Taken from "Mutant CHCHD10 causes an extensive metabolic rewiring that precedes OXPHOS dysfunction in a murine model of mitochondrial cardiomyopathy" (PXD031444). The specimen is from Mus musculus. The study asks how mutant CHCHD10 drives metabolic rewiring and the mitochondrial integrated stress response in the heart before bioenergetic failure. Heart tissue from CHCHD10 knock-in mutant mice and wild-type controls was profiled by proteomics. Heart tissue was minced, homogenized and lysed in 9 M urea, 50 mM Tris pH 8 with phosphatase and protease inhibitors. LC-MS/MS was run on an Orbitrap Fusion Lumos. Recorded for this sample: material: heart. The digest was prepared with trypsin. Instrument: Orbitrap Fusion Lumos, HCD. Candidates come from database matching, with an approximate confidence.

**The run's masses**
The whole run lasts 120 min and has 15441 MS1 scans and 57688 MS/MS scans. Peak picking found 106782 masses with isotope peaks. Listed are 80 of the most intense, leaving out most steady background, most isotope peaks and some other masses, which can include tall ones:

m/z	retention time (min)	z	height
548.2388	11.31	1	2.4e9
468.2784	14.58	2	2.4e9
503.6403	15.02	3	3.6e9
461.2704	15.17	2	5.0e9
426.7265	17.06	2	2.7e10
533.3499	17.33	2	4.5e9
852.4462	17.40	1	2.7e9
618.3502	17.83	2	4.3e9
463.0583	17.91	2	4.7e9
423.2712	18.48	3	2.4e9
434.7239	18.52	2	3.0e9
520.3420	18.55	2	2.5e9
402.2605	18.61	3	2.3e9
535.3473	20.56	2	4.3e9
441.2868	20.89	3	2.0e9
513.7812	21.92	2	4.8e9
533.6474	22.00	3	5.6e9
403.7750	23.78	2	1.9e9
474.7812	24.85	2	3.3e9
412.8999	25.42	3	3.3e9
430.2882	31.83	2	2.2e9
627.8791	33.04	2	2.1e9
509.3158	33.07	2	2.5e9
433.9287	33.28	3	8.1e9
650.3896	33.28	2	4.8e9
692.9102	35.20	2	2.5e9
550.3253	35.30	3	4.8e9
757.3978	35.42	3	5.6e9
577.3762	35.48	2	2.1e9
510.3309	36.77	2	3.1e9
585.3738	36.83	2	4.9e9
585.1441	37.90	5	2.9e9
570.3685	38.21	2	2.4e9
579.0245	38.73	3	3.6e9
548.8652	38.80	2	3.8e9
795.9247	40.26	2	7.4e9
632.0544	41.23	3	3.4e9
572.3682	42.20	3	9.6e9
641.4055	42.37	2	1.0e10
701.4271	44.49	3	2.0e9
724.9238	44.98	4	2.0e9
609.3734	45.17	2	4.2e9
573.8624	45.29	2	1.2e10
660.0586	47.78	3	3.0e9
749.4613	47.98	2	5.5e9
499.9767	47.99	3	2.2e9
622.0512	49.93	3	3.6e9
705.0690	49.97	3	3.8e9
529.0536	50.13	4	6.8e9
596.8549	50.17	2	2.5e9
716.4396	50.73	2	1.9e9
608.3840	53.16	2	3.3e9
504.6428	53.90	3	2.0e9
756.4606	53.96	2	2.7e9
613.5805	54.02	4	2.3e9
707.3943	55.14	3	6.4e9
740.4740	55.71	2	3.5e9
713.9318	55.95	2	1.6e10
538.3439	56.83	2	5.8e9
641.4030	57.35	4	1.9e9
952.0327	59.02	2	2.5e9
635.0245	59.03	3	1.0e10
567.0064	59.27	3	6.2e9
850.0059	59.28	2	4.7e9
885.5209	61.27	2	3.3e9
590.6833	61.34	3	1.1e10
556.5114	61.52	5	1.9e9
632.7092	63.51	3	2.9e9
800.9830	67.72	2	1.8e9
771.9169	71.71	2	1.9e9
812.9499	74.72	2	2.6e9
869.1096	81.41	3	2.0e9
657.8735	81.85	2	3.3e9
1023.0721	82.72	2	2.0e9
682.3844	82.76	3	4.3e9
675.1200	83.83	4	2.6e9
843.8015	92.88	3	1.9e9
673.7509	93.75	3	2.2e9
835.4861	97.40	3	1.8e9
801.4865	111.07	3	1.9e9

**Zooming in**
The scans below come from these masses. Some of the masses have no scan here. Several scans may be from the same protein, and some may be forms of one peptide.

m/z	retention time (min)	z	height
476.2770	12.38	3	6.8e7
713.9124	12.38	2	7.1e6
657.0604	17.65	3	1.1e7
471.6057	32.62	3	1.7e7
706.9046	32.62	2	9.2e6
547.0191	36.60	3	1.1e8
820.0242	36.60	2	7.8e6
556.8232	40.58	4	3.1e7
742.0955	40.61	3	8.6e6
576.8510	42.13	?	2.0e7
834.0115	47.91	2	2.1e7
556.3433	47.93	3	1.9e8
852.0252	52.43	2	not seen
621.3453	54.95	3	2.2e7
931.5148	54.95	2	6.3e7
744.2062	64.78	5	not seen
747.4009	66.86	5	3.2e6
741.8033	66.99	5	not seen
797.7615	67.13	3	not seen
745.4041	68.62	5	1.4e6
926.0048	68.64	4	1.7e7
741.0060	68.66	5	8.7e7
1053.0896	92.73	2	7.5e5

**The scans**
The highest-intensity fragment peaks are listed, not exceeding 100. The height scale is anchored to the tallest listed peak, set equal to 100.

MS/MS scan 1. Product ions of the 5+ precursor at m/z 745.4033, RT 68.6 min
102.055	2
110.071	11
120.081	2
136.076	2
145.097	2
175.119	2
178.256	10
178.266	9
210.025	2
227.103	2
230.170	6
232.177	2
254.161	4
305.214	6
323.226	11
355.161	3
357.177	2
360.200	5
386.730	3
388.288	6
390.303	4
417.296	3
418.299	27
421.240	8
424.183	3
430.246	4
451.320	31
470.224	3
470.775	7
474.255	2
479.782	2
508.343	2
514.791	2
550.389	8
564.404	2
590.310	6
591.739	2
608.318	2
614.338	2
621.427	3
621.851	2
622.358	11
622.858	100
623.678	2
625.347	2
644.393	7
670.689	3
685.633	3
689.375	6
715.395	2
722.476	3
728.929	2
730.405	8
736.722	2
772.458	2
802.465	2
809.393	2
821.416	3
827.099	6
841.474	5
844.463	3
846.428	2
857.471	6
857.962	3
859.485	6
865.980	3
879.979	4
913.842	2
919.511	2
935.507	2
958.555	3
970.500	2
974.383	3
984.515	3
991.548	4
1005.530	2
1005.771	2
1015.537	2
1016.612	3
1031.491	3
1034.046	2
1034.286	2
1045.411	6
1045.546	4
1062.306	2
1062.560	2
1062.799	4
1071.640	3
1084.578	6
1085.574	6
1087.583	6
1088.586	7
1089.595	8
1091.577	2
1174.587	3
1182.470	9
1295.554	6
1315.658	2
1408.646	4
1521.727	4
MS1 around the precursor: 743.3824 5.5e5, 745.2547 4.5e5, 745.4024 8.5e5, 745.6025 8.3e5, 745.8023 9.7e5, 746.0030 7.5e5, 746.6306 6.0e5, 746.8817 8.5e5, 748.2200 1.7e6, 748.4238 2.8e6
Sequence: no peptide assigned

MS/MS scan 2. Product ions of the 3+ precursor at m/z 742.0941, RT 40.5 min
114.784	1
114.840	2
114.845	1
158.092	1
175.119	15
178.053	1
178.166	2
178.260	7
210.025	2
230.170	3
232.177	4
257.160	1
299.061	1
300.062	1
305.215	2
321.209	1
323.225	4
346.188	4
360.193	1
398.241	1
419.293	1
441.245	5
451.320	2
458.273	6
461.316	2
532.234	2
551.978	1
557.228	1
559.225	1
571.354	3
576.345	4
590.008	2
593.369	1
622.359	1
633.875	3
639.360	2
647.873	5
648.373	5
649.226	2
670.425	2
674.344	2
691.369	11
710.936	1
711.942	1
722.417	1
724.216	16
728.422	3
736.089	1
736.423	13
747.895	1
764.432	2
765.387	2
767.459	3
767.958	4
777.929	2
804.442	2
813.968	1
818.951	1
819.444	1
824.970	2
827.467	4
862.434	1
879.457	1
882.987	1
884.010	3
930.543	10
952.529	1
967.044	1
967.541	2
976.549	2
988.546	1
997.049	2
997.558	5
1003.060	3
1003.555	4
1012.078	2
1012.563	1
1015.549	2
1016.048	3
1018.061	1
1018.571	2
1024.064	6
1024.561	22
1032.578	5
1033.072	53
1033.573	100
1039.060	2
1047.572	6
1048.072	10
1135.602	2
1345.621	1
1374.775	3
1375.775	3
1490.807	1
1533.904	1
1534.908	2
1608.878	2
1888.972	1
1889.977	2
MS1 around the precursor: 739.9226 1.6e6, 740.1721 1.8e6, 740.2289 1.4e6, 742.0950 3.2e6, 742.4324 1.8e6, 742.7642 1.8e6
Sequence: (tmtpro)-RDDNGK(tmtpro)PYVLPSVR
Estimated probability: 0.99
Other contenders: none found
Fragment matches:
158.092	y1-NH3+
175.119	y1+
257.160	y2-NH3+
305.215	whole tag
346.188	b3++
360.193	internal PYV
441.245	y4-NH3+
458.273	y4+
461.316	b1+
571.354	y5+
576.345	b2+
639.360	b6-NH3++
647.873	b6++
648.373	b6++ M+1
670.425	y6+
674.344	b3-NH3+
691.369	b3+
736.089	p-H2O+++
736.423	p-NH3+++
767.459	y11++
767.958	y11++ M+1
777.929	b8++
818.951	b9-NH3++
824.970	y12++
827.467	b9++
862.434	b5+
884.010	b10++
930.543	y8+
967.044	b12-H2O++
967.541	b12-NH3++
1374.775	b7-NH3+
1375.775	b7-NH3+ M+1
1533.904	y11+
1534.908	y11+ M+1

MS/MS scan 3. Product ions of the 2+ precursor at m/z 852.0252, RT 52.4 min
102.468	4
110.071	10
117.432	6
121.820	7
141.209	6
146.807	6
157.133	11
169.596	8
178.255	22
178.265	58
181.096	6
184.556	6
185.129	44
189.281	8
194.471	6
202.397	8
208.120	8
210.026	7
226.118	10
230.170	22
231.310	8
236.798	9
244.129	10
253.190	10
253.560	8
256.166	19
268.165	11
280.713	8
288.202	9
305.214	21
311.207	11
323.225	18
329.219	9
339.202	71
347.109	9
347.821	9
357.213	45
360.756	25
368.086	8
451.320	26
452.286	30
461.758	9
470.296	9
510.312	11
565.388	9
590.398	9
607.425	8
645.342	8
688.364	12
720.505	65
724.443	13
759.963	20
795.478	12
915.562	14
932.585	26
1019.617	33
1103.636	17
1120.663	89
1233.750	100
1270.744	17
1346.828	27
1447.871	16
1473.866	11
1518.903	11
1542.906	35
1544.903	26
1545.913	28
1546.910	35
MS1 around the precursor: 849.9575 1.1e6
Sequence: IAATILTSPDLRK(tmtpro)
Estimated probability: 0.99
Other contenders: none found
Fragment matches:
157.133	a2+
185.129	b2+
226.118	internal AAT-H2O
244.129	internal AAT
256.166	b3+
305.214	whole tag
329.219	a4+
339.202	b4-H2O+
357.213	b4+
451.320	y1+
452.286	b5-H2O+
470.296	b5+
510.312	y6++
590.398	y2-NH3+
607.425	y2+
720.505	y3+
724.443	y10++
759.963	y11++
795.478	y12++
915.562	y5-NH3+
932.585	y5+
1019.617	y6+
1103.636	y7-NH3+
1120.663	y7+
1233.750	y8+
1346.828	y9+
1447.871	y10+

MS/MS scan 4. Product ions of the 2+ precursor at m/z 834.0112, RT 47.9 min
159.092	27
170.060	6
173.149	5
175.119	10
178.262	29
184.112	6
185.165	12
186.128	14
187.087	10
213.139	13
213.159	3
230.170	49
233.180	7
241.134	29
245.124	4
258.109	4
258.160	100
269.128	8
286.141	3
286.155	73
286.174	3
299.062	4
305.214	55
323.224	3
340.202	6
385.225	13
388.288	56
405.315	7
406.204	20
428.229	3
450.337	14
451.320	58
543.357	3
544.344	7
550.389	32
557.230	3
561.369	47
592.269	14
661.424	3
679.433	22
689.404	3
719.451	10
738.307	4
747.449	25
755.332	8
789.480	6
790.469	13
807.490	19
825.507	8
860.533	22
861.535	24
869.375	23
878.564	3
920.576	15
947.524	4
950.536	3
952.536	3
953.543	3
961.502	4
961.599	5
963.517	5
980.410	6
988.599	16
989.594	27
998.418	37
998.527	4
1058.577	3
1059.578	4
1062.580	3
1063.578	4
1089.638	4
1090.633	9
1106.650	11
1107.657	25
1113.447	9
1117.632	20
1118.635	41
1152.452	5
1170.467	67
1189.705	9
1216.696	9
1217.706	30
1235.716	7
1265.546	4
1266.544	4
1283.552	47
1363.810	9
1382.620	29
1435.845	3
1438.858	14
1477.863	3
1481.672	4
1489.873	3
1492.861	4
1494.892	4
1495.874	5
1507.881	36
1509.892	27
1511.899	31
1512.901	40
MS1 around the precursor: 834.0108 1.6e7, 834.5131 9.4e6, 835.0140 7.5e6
Sequence: K(tmtpro)QWLQEVK(tmtpro)
Estimated probability: 0.85
Other contenders: none found
Fragment matches:
159.092	immonium W
305.214	whole tag
405.315	a1+
428.229	internal QWL
451.320	y1+
543.357	b2-H2O+
544.344	b2-NH3+
550.389	y2+
561.369	b2+
661.424	y3-H2O+
679.433	y3+
719.451	a3+
747.449	b3+
789.480	y4-H2O+
790.469	y4-NH3+
807.490	y4+
860.533	b4+
861.535	b4+ M+1
920.576	y5+
988.599	b5+
1089.638	a6+
1106.650	y6+
1117.632	b6+
1216.696	b7+

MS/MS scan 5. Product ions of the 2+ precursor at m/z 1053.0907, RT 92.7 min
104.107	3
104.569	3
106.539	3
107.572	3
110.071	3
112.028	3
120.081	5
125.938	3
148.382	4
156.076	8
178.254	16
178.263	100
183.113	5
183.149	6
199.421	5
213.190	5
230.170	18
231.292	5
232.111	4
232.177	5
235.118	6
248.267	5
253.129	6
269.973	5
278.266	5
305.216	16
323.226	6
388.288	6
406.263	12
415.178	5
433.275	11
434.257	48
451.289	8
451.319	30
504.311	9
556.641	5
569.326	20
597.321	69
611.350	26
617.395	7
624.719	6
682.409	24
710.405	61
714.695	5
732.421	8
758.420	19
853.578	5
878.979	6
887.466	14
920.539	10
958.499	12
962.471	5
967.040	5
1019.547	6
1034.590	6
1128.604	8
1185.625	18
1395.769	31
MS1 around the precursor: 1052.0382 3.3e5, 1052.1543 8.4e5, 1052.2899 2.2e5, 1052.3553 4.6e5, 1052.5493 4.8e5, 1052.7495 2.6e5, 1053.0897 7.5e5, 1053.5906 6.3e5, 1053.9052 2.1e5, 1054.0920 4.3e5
Sequence: (tmtpro)-EYLPIGGLAEFC(cam)K(tmtpro)
Estimated probability: 0.90
Other contenders: none found
Fragment matches:
120.081	immonium F
305.216	whole tag
406.263	a1+
434.257	b1+
451.319	y1+
569.326	a2+
597.321	b2+
611.350	y2+
682.409	a3+
710.405	b3+
758.420	y3+
887.466	y4+
920.539	b5+
958.499	y5+
1034.590	b7+
1128.604	y7+
1185.625	y8+
1395.769	y10+

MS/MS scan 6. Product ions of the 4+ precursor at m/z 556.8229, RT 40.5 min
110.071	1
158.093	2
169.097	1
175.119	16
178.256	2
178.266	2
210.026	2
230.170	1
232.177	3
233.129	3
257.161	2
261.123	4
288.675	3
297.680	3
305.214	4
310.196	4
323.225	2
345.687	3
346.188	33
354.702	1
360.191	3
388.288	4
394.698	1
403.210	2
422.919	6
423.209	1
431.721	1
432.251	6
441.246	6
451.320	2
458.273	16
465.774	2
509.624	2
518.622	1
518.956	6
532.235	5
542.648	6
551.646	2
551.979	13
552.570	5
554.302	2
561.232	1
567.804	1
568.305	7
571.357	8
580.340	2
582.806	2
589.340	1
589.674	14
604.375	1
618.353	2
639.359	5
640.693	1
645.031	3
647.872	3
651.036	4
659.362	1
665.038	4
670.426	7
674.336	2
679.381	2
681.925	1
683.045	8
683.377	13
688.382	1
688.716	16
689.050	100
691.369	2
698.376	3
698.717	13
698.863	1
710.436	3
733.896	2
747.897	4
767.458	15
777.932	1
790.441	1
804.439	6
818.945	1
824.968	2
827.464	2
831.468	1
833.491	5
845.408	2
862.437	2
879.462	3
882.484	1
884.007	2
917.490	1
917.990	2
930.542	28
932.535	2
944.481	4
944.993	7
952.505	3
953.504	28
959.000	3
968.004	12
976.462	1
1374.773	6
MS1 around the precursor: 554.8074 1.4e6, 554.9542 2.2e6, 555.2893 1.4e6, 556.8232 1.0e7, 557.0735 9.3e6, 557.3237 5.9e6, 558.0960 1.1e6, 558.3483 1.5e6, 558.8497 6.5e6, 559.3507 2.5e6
The same neutral mass as scan 2, at another charge and at about the same time. Recurring here: scan 2's b10++, y1+, y4+, y5+, y6+, y8+, y11++ and y12++.
Sequence: (tmtpro)-RDDNGK(tmtpro)PYVLPSVR
Estimated probability: 0.99
Other contenders: none found
Fragment matches:
158.093	y1-NH3+
175.119	y1+
233.129	internal PY-CO
257.161	y2-NH3+
261.123	internal PY
288.675	b2++
305.214	whole tag
346.188	b3++
360.191	internal PYV
394.698	b4-NH3++
403.210	b4++
423.209	b5-NH3++
431.721	b5++
432.251	b6+++
441.246	y4-NH3+
458.273	y4+
465.774	y8++
518.956	b8+++
551.979	b9+++
552.570	p-NH3++++
571.357	y5+
589.674	b10+++
604.375	internal NGK(tmtpro)
639.359	b6-NH3++
647.872	b6++
651.036	b12+++
670.426	y6+
681.925	y9++
691.369	b3+
710.436	y10++
767.458	y11++
777.932	b8++
818.945	b9-NH3++
824.968	y12++
827.464	b9++
833.491	y7+
845.408	b5-NH3+
862.437	b5+
882.484	y13++
884.007	b10++
930.542	y8+
932.535	b11++
1374.773	b7-NH3+

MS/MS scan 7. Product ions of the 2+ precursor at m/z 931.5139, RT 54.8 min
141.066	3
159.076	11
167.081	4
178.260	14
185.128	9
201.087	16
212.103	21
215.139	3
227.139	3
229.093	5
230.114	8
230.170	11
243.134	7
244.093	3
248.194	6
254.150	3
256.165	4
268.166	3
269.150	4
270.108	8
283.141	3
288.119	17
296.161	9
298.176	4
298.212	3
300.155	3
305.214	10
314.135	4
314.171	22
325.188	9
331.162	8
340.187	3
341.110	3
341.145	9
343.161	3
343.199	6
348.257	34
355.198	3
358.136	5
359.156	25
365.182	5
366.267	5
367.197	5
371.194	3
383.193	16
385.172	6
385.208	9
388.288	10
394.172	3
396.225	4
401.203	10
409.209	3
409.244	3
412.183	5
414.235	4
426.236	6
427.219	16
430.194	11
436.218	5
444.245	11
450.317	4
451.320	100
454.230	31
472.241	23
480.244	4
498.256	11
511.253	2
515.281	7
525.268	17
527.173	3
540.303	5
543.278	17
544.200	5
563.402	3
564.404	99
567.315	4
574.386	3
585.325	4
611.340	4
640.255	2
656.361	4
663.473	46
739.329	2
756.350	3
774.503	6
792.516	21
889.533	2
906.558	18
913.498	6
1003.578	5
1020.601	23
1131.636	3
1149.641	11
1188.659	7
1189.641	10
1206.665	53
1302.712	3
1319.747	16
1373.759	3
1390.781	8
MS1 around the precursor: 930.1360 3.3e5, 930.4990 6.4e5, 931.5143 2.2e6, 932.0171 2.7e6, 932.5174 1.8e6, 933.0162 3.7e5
Sequence: ASAELALGENNEVLK(tmtpro)
Estimated probability: 0.99
Other contenders: none found
Fragment matches:
141.066	b2-H2O+
159.076	b2+
185.128	internal LA
201.087	internal AE
212.103	b3-H2O+
215.139	internal EL-CO
229.093	internal NN
230.114	b3+
243.134	internal EL
244.093	internal EN
270.108	internal SAE-H2O
288.119	internal SAE
296.161	internal AEL-H2O
298.212	internal LAL
300.155	internal LGE
305.214	whole tag
314.171	internal AEL
331.162	a4+
341.145	b4-H2O+
343.161	internal NEV
358.136	internal ENN
359.156	b4+
371.194	internal ALGE
385.208	internal AELA
401.203	internal SAEL
444.245	a5+
451.320	y1+
454.230	b5-H2O+
472.241	b5+
515.281	a6+
525.268	b6-H2O+
543.278	b6+
564.404	y2+
656.361	b7+
663.473	y3+
774.503	y4-H2O+
792.516	y4+
889.533	y5-NH3+
906.558	y5+
1003.578	y6-NH3+
1020.601	y6+
1131.636	y7-H2O+
1149.641	y7+
1188.659	y8-H2O+
1189.641	y8-NH3+
1206.665	y8+
1302.712	y9-NH3+
1319.747	y9+
1373.759	y10-NH3+
1390.781	y10+

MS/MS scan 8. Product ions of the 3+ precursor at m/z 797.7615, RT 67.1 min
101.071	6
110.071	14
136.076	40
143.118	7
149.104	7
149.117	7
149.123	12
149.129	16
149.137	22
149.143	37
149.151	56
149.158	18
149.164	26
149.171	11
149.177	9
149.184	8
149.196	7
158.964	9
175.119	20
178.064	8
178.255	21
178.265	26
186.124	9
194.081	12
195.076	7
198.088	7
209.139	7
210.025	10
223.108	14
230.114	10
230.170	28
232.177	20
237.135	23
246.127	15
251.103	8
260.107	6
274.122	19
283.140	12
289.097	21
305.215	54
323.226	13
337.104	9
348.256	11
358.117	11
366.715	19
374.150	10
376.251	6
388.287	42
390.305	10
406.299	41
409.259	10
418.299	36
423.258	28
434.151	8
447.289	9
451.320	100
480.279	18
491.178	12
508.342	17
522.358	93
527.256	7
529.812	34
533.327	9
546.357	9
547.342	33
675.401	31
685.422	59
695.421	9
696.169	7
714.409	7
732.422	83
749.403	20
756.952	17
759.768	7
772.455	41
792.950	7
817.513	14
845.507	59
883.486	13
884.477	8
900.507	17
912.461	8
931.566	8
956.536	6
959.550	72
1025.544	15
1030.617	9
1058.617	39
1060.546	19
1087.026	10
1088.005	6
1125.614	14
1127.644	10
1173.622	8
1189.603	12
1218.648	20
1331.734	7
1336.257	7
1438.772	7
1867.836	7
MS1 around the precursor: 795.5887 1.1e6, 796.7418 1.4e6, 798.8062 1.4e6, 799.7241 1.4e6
Sequence: (tmtpro)-IEQGINVC(cam)LC(cam)QSYAK(tmtpro)
Estimated probability: 0.99
Other contenders: none found
Fragment matches:
101.071	immonium Q
136.076	immonium Y
223.108	internal SY-CO
246.127	internal C(cam)L-CO
251.103	internal SY
260.107	internal VC(cam)
274.122	internal C(cam)L
289.097	internal C(cam)Q
305.215	whole tag
374.150	internal NVC(cam)
390.305	a1+
418.299	b1+
434.151	internal C(cam)LC(cam)
451.320	y1+
522.358	y2+
547.342	b2+
675.401	b3+
685.422	y3+
714.409	b4-H2O+
732.422	b4+
772.455	y4+
817.513	a5+
845.507	b5+
883.486	y5-NH3+
900.507	y5+
959.550	b6+
1030.617	a7+
1058.617	b7+
1060.546	y6+
1173.622	y7+
1218.648	b8+
1331.734	b9+

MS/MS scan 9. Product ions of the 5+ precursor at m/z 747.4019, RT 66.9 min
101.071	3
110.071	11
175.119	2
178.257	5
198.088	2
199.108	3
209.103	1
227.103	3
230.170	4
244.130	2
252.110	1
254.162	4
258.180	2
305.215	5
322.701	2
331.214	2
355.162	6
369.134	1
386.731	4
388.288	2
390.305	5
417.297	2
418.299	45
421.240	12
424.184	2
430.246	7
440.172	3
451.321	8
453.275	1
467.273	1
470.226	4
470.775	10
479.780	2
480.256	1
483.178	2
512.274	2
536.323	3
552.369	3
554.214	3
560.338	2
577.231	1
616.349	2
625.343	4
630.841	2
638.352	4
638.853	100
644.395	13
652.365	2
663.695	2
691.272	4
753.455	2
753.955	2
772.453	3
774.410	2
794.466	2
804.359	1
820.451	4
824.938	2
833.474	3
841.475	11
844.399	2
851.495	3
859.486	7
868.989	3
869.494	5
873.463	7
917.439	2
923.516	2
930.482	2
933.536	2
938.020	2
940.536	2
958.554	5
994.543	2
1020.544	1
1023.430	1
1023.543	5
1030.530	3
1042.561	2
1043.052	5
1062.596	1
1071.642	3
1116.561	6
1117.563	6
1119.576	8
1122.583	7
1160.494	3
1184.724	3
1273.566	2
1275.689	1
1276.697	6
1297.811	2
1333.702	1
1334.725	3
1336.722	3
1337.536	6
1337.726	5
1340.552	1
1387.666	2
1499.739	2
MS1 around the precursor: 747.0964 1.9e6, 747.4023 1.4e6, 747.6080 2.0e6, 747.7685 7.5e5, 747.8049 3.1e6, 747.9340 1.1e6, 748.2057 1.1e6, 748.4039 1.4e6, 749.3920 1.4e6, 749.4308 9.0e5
Sequence: (tmtpro)-IPEQSVLLLHAC(cam)AHNPTGVDPRPEQW(diox)K(tmtpro)
Estimated probability: 0.85
Other contenders: none found
Fragment matches:
101.071	immonium Q
110.071	immonium H
199.108	internal PT
209.103	internal HA
227.103	internal PE
252.110	internal HN
254.162	internal PR
305.215	whole tag
355.162	internal PEQ
369.134	internal HAC(cam)
390.305	a1+
418.299	b1+
440.172	internal HAC(cam)A
451.321	y1+
470.226	internal PTGVD
480.256	internal PRPE
483.178	internal C(cam)AHN
512.274	y5++
625.343	b14+++
638.853	y7++
644.395	b3+
652.365	y2-NH3+
753.455	b11++
753.955	b11++ M+1
772.453	b4+
774.410	y10++
824.938	y11++
833.474	b12++
841.475	b5-H2O+
859.486	b5+
868.989	b13++
869.494	b13++ M+1
873.463	y12++
930.482	y13++
940.536	b6-H2O+
958.554	b6+
994.543	b15++
1023.543	y5+
1030.530	y24+++
1071.642	b7+
1184.724	b8+
1276.697	y7+
1297.811	b9+

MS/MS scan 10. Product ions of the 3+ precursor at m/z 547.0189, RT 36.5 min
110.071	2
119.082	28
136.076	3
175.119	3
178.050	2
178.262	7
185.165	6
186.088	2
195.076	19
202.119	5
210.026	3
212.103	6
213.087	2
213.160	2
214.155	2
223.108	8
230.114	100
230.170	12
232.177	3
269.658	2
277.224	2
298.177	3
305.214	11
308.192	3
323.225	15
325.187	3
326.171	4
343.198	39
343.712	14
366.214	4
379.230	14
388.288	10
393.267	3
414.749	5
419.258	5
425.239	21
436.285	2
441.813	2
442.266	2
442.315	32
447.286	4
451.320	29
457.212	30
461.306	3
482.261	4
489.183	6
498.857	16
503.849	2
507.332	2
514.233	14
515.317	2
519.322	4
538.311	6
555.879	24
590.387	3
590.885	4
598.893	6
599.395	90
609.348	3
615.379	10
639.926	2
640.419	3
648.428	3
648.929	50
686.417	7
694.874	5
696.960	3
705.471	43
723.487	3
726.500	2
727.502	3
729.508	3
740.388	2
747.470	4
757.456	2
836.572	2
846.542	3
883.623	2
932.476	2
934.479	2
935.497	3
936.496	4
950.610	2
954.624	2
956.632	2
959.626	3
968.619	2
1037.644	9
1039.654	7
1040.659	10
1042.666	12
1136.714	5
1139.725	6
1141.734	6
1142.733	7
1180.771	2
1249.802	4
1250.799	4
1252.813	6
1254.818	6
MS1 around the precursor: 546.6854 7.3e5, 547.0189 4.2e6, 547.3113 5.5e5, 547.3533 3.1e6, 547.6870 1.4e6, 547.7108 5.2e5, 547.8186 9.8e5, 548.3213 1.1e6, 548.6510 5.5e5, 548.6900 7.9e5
Sequence: TQLVSNLK(tmtpro)K(tmtpro)
Estimated probability: 0.99
Other contenders: none found
Fragment matches:
185.165	internal LV-CO
202.119	a2+
212.103	b2-H2O+
213.087	b2-NH3+
213.160	internal LV
230.114	b2+
305.214	whole tag
325.187	b3-H2O+
326.171	b3-NH3+
343.198	b3+
425.239	b4-NH3+
442.266	b4+
442.315	y2++
451.320	y1+
498.857	y3++
555.879	y4++
590.387	y5-H2O++
590.885	y5-NH3++
599.395	y5++
639.926	y6-H2O++
640.419	y6-NH3++
648.929	y6++
696.960	y7-NH3++
705.471	y7++
747.470	internal SNLK(tmtpro)
883.623	y2+

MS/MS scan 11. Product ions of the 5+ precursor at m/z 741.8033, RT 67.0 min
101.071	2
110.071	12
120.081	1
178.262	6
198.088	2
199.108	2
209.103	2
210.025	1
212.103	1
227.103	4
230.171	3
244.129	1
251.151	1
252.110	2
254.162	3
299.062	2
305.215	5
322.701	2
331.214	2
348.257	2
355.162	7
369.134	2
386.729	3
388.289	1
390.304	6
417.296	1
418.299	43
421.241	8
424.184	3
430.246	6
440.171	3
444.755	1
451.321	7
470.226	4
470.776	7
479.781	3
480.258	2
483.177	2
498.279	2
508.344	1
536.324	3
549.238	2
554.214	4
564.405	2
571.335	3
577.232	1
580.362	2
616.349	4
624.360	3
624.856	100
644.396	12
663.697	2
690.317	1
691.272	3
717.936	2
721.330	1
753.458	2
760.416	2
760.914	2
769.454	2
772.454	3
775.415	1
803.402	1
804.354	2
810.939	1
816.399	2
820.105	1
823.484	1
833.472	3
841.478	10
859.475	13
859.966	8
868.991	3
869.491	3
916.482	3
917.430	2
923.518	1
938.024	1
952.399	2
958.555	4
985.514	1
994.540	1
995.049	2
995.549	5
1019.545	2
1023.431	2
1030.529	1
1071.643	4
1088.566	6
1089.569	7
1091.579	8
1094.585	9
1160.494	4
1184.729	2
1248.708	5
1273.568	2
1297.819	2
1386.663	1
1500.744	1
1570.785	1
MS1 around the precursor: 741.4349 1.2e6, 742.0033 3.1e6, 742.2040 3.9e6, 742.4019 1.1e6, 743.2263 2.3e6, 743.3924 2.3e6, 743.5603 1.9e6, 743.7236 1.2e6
Relative to scan 9, the neutral mass is about 27.99 Da lighter. The peaks in common include that scan's b7+, b8+, b9+, b11++, b12++, b13++, b15++ and y1+. Shifted by that mass, divided by the ion's charge: scan 9's y5+ to 995.549, y5++ to 498.279, y7+ to 1248.708, y7++ to 624.856, y10++ to 760.416.
Sequence: (tmtpro)-IPEQSVLLLHAC(cam)AHNPTGVDPRPEQW(kyn)K(tmtpro)
Estimated probability: 0.90
Other contenders: none found
Fragment matches:
101.071	immonium Q
110.071	immonium H
199.108	internal PT
209.103	internal HA
212.103	internal NP
227.103	internal PE
251.151	internal LH
252.110	internal HN
254.162	internal PR
305.215	whole tag
355.162	internal PEQ
369.134	internal HAC(cam)
390.304	a1+
418.299	b1+
440.171	internal HAC(cam)A
451.321	y1+
470.226	internal PTGVD
480.258	internal PRPE
483.177	internal C(cam)AHN
498.279	y5++
616.349	y7-NH3++
624.856	y7++
644.396	b3+
717.936	b10++
753.458	b11++
760.416	y10++
760.914	y10++ M+1
769.454	y3+
772.454	b4+
803.402	y18+++
810.939	y11++
833.472	b12++
841.478	b5-H2O+
868.991	b13++
869.491	b13++ M+1
916.482	y13++
958.555	b6+
994.540	b15++
995.049	b15++ M+1
995.549	y5+
1071.643	b7+
1184.729	b8+
1248.708	y7+
1297.819	b9+

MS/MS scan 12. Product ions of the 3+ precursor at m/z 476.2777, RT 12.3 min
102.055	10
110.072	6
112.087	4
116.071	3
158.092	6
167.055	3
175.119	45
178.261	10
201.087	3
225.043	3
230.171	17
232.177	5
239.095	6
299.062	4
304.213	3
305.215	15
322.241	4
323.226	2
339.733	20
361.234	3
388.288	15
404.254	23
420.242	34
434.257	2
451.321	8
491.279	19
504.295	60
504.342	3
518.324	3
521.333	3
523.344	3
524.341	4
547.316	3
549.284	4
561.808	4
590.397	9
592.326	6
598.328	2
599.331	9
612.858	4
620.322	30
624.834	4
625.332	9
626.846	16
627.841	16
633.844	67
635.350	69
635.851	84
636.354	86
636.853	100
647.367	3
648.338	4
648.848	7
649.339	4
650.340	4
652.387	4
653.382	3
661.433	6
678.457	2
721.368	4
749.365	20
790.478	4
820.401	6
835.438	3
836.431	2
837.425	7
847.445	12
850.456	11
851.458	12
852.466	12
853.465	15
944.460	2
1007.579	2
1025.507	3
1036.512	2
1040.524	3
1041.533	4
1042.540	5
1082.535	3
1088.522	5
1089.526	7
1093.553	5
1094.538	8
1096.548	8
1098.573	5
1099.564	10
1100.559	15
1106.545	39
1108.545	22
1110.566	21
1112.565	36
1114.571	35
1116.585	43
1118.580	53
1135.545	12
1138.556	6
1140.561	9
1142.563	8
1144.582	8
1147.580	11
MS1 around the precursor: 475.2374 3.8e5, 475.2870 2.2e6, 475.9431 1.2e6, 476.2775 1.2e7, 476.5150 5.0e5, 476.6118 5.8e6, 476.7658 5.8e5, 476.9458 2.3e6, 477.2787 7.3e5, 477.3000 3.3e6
Sequence: (tmtpro)-DAEEAK(tmtpro)R
Estimated probability: 0.99
Other contenders: none found
Fragment matches:
102.055	immonium E
112.087	immonium R-NH3
158.092	y1-NH3+
175.119	y1+
304.213	y2++
305.215	whole tag
339.733	y3++
404.254	y4++
420.242	b1+
491.279	b2+
504.295	y6++
590.397	y2-NH3+
592.326	a3+
620.322	b3+
661.433	y3-NH3+
678.457	y3+
721.368	a4+
749.365	b4+
790.478	y4-NH3+
820.401	b5+
1007.579	y6+

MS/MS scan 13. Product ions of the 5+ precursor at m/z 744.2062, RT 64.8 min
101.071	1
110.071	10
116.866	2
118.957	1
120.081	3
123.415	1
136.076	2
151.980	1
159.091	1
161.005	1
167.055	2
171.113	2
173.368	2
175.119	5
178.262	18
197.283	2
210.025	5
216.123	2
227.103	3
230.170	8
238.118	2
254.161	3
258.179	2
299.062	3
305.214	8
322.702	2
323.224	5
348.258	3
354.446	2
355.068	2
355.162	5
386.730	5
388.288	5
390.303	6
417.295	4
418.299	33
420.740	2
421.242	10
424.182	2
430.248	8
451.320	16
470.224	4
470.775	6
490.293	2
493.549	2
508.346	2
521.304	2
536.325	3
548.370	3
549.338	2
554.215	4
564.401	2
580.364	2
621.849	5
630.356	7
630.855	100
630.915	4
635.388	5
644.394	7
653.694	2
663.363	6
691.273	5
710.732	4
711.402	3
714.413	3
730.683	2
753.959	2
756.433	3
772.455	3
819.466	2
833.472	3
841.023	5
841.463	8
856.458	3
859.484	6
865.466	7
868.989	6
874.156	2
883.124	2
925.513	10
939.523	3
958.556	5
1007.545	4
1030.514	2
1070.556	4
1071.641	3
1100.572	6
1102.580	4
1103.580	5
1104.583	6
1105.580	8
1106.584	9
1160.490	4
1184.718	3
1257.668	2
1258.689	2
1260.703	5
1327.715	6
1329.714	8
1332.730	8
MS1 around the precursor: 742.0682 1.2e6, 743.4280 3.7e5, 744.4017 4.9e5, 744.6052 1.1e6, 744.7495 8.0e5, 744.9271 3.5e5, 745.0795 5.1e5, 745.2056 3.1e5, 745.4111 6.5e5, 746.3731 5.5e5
Relative to scan 11, this peptide measures about 12.01 Da heavier. Recurring here: that scan's b3+, b4+, b6+, b7+, b8+, b12++, b13++ and y1+. Shifted by that mass, divided by the ion's charge: scan 11's y5+ to 1007.545, y7+ to 1260.703, y7++ to 630.855.
Sequence: (tmtpro)-IPEQSVLLLHAC(cam)AHNPTGVDPRPEQW(ox)K(tmtpro)
Estimated probability: 0.60
Other contenders: (tmtpro)-IPEQSVLLLHAC(cam)AHNPTGVDPRP(ox)EQWK(tmtpro) - 0.10
Same sequence; the site is what is uncertain.
Fragment matches (first sequence):
101.071	immonium Q
110.071	immonium H
159.091	immonium W
227.103	internal PE
254.161	internal PR
305.214	whole tag
355.162	internal PEQ
390.303	a1+
418.299	b1+
451.320	y1+
470.224	internal PTGVD
621.849	y7-H2O++
630.855	y7++
635.388	y2-H2O+
644.394	b3+
663.363	b15+++
772.455	b4+
833.472	b12++
856.458	y12-H2O++
859.484	b5+
865.466	y12++
868.989	b13++
958.556	b6+
1007.545	y5+
1071.641	b7+
1100.572	y26+++
1184.718	b8+
1260.703	y7+

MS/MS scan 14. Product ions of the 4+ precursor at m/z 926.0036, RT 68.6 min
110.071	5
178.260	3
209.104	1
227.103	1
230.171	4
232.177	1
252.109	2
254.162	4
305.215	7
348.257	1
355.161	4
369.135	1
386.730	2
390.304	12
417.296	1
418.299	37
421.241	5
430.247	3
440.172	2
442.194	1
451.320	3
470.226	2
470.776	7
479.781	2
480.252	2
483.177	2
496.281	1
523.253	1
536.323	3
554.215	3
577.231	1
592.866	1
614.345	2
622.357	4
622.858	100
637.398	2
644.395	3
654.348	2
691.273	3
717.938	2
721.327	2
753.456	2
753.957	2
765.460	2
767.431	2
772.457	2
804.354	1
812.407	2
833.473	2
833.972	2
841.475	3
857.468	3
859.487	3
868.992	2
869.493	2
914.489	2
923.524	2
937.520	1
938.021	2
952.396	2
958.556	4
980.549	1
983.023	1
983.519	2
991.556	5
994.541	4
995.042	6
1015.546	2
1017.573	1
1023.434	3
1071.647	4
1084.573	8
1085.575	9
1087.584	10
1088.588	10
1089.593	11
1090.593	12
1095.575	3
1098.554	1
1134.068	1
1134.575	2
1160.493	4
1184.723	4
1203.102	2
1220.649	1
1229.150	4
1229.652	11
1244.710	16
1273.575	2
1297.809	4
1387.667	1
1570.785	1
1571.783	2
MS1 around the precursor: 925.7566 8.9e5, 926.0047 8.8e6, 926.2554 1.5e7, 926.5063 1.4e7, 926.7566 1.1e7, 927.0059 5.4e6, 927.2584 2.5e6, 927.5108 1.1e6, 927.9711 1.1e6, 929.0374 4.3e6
Compared with scan 11, this peptide measures about 3.99 Da lighter. Shared peaks include that scan's b8+, b9+, b10++, b11++, b12++, b13++, b15++ and y1+. Shifted by that mass, divided by the ion's charge: that scan's y3+ to 765.460, y5+ to 991.556, y5++ to 496.281, y7+ to 1244.710, y7++ to 622.858.
Sequence: (tmtpro)-IPEQSVLLLHAC(cam)AHNPTGVDPRPEQWK(tmtpro)
Estimated probability: 0.99
Other contenders: none found
Fragment matches:
110.071	immonium H
209.104	internal HA
227.103	internal PE
252.109	internal HN
254.162	internal PR
305.215	whole tag
355.161	internal PEQ
369.135	internal HAC(cam)
390.304	a1+
418.299	b1+
440.172	internal HAC(cam)A
442.194	internal PEQS
451.320	y1+
470.226	internal PTGVD
483.177	internal C(cam)AHN
496.281	y5++
614.345	y7-NH3++
622.858	y7++
637.398	y2+
644.395	b3+
654.348	internal PEQSVL
717.938	b10++
753.456	b11++
753.957	b11++ M+1
765.460	y3+
772.457	b4+
833.473	b12++
833.972	b12++ M+1
841.475	b5-H2O+
857.468	y12++
859.487	b5+
868.992	b13++
869.493	b13++ M+1
914.489	y13++
937.520	b14++
938.021	b14++ M+1
958.556	b6+
983.023	y14++
983.519	y14++ M+1
991.556	y5+
994.541	b15++
995.042	b15++ M+1
1071.647	b7+
1098.554	y16++
1134.068	y17++
1134.575	y17++ M+1
1184.723	b8+
1220.649	b20-NH3++
1229.150	b20++
1229.652	b20++ M+1
1244.710	y7+
1297.809	b9+

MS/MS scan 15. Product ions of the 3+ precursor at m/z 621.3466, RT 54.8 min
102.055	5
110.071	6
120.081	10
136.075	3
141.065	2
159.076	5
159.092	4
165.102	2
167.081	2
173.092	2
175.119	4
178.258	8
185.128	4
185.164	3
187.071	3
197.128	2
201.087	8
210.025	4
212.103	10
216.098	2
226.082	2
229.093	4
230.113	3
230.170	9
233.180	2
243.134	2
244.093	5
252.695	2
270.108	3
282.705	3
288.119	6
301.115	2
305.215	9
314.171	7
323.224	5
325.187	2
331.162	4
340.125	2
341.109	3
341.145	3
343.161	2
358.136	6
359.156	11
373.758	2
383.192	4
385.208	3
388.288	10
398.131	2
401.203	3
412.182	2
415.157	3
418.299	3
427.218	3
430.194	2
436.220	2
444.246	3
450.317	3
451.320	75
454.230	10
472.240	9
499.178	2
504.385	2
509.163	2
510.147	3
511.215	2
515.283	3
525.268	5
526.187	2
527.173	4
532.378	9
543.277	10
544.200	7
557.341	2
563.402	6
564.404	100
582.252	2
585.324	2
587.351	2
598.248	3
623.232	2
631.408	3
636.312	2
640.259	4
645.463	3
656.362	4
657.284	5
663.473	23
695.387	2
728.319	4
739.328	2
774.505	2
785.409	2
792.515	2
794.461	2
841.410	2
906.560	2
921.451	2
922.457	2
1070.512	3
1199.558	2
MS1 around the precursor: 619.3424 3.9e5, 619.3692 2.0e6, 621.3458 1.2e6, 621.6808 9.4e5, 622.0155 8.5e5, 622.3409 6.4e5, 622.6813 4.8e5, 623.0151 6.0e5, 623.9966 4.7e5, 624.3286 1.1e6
Same neutral mass as scan 7, in a different charge state and at about the same time. Recurring here: scan 7's b5+, b6+, b7+, y1+, y2+, y3+, y4+ and y5+.
Sequence: ASAELALGENNEVLK(tmtpro)
Estimated probability: 0.99
Other contenders: none found
Fragment matches:
102.055	immonium E
141.065	b2-H2O+
159.076	b2+
173.092	internal AE-CO
185.128	internal LA
187.071	internal GE
201.087	internal AE
212.103	b3-H2O+
216.098	internal EN-CO
226.082	internal EN-H2O
229.093	internal NN
230.113	b3+
243.134	internal EL
244.093	internal EN
270.108	internal SAE-H2O
282.705	y2++
288.119	internal SAE
301.115	internal GEN
305.215	whole tag
314.171	internal AEL
331.162	a4+
340.125	internal ENN-H2O
341.145	b4-H2O+
343.161	internal NEV
358.136	internal ENN
359.156	b4+
385.208	internal AELA
401.203	internal SAEL
415.157	internal GENN
444.246	a5+
451.320	y1+
454.230	b5-H2O+
472.240	b5+
515.283	a6+
525.268	b6-H2O+
543.277	b6+
564.404	y2+
645.463	y3-H2O+
656.362	b7+
663.473	y3+
774.505	y4-H2O+
792.515	y4+
906.560	y5+
1070.512	b11+
1199.558	b12+

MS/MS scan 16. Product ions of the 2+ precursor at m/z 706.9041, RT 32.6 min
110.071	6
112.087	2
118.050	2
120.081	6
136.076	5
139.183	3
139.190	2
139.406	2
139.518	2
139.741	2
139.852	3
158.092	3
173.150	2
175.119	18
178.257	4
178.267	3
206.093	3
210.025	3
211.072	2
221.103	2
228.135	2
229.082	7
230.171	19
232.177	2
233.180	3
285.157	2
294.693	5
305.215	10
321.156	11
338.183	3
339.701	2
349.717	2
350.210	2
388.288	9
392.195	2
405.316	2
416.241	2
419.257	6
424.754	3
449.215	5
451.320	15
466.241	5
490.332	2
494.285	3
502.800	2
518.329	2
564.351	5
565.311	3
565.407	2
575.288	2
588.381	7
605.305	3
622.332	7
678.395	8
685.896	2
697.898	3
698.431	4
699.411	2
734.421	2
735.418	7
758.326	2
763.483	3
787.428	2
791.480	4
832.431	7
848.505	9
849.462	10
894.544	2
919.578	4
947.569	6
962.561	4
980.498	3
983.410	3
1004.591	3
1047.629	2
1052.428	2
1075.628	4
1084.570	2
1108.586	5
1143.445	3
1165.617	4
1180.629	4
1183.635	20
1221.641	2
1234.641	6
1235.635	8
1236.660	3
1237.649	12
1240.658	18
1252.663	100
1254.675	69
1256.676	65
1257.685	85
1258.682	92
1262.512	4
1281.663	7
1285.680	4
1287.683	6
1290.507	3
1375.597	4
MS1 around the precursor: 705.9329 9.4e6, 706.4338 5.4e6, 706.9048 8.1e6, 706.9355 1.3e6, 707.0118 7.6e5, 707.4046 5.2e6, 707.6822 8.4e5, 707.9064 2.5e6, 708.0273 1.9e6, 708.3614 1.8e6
Sequence: K(tmtpro)MNLGVGAYR
Estimated probability: 0.85
Other contenders: (tmtpro)-KMNLGVGAYR - 0.10
Same sequence; the site is what is uncertain.
Fragment matches (first sequence):
112.087	immonium R-NH3
136.076	immonium Y
158.092	y1-NH3+
175.119	y1+
305.215	whole tag
321.156	y2-NH3+
338.183	y2+
392.195	y3-NH3+
405.316	a1+
416.241	b5-NH3++
424.754	b5++
449.215	y4-NH3+
466.241	y4+
494.285	b7-NH3++
502.800	b7++
564.351	b2+
565.311	y5+
605.305	y6-NH3+
622.332	y6+
678.395	b3+
697.898	p-H2O++
735.418	y7+
763.483	a4+
791.480	b4+
832.431	y8-NH3+
848.505	b5+
849.462	y8+
919.578	a6+
947.569	b6+
980.498	y9+
1004.591	b7+
1047.629	a8+
1075.628	b8+

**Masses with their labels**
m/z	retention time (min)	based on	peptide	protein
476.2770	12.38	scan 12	(tmtpro)-DAEEAK(tmtpro)R	Got2
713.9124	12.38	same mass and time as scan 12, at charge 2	(tmtpro)-DAEEAK(tmtpro)R	Got2
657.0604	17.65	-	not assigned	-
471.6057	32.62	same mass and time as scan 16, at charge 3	K(tmtpro)MNLGVGAYR (site uncertain)	Got2
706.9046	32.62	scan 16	K(tmtpro)MNLGVGAYR (site uncertain)	Got2
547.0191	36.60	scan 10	TQLVSNLK(tmtpro)K(tmtpro)	Got2
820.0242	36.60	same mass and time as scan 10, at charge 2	TQLVSNLK(tmtpro)K(tmtpro)	Got2
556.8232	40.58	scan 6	(tmtpro)-RDDNGK(tmtpro)PYVLPSVR	Got2
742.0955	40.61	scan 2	(tmtpro)-RDDNGK(tmtpro)PYVLPSVR	Got2
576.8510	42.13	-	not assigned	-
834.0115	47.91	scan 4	K(tmtpro)QWLQEVK(tmtpro)	Got2
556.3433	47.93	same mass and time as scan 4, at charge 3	K(tmtpro)QWLQEVK(tmtpro)	Got2
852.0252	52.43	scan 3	IAATILTSPDLRK(tmtpro)	Got2
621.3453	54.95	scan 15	ASAELALGENNEVLK(tmtpro)	Got2
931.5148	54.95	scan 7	ASAELALGENNEVLK(tmtpro)	Got2
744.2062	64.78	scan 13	(tmtpro)-IPEQSVLLLHAC(cam)AHNPTGVDPRPEQW(ox)K(tmtpro) (uncertain)	Got2, if the peptide is right
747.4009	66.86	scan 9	(tmtpro)-IPEQSVLLLHAC(cam)AHNPTGVDPRPEQW(diox)K(tmtpro)	Got2
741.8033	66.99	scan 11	(tmtpro)-IPEQSVLLLHAC(cam)AHNPTGVDPRPEQW(kyn)K(tmtpro)	Got2
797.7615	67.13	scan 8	(tmtpro)-IEQGINVC(cam)LC(cam)QSYAK(tmtpro)	Got2
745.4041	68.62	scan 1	not assigned	-
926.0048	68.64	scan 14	(tmtpro)-IPEQSVLLLHAC(cam)AHNPTGVDPRPEQWK(tmtpro)	Got2
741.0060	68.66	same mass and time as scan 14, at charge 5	(tmtpro)-IPEQSVLLLHAC(cam)AHNPTGVDPRPEQWK(tmtpro)	Got2
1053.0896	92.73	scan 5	(tmtpro)-EYLPIGGLAEFC(cam)K(tmtpro)	Got2

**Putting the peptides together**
- Scans 2, 3, 4, 5, 6, 7, 8, 9, 10, 11, 12, 14, 15 and 16: 10 peptides of Aspartate aminotransferase, mitochondrial (Got2, P05202). These scans cover residues 59-81, 95-122, 201-227, 265-279, 297-303, 326-345 and 356-364 of its 430 residues. Scan 13 may belong here too.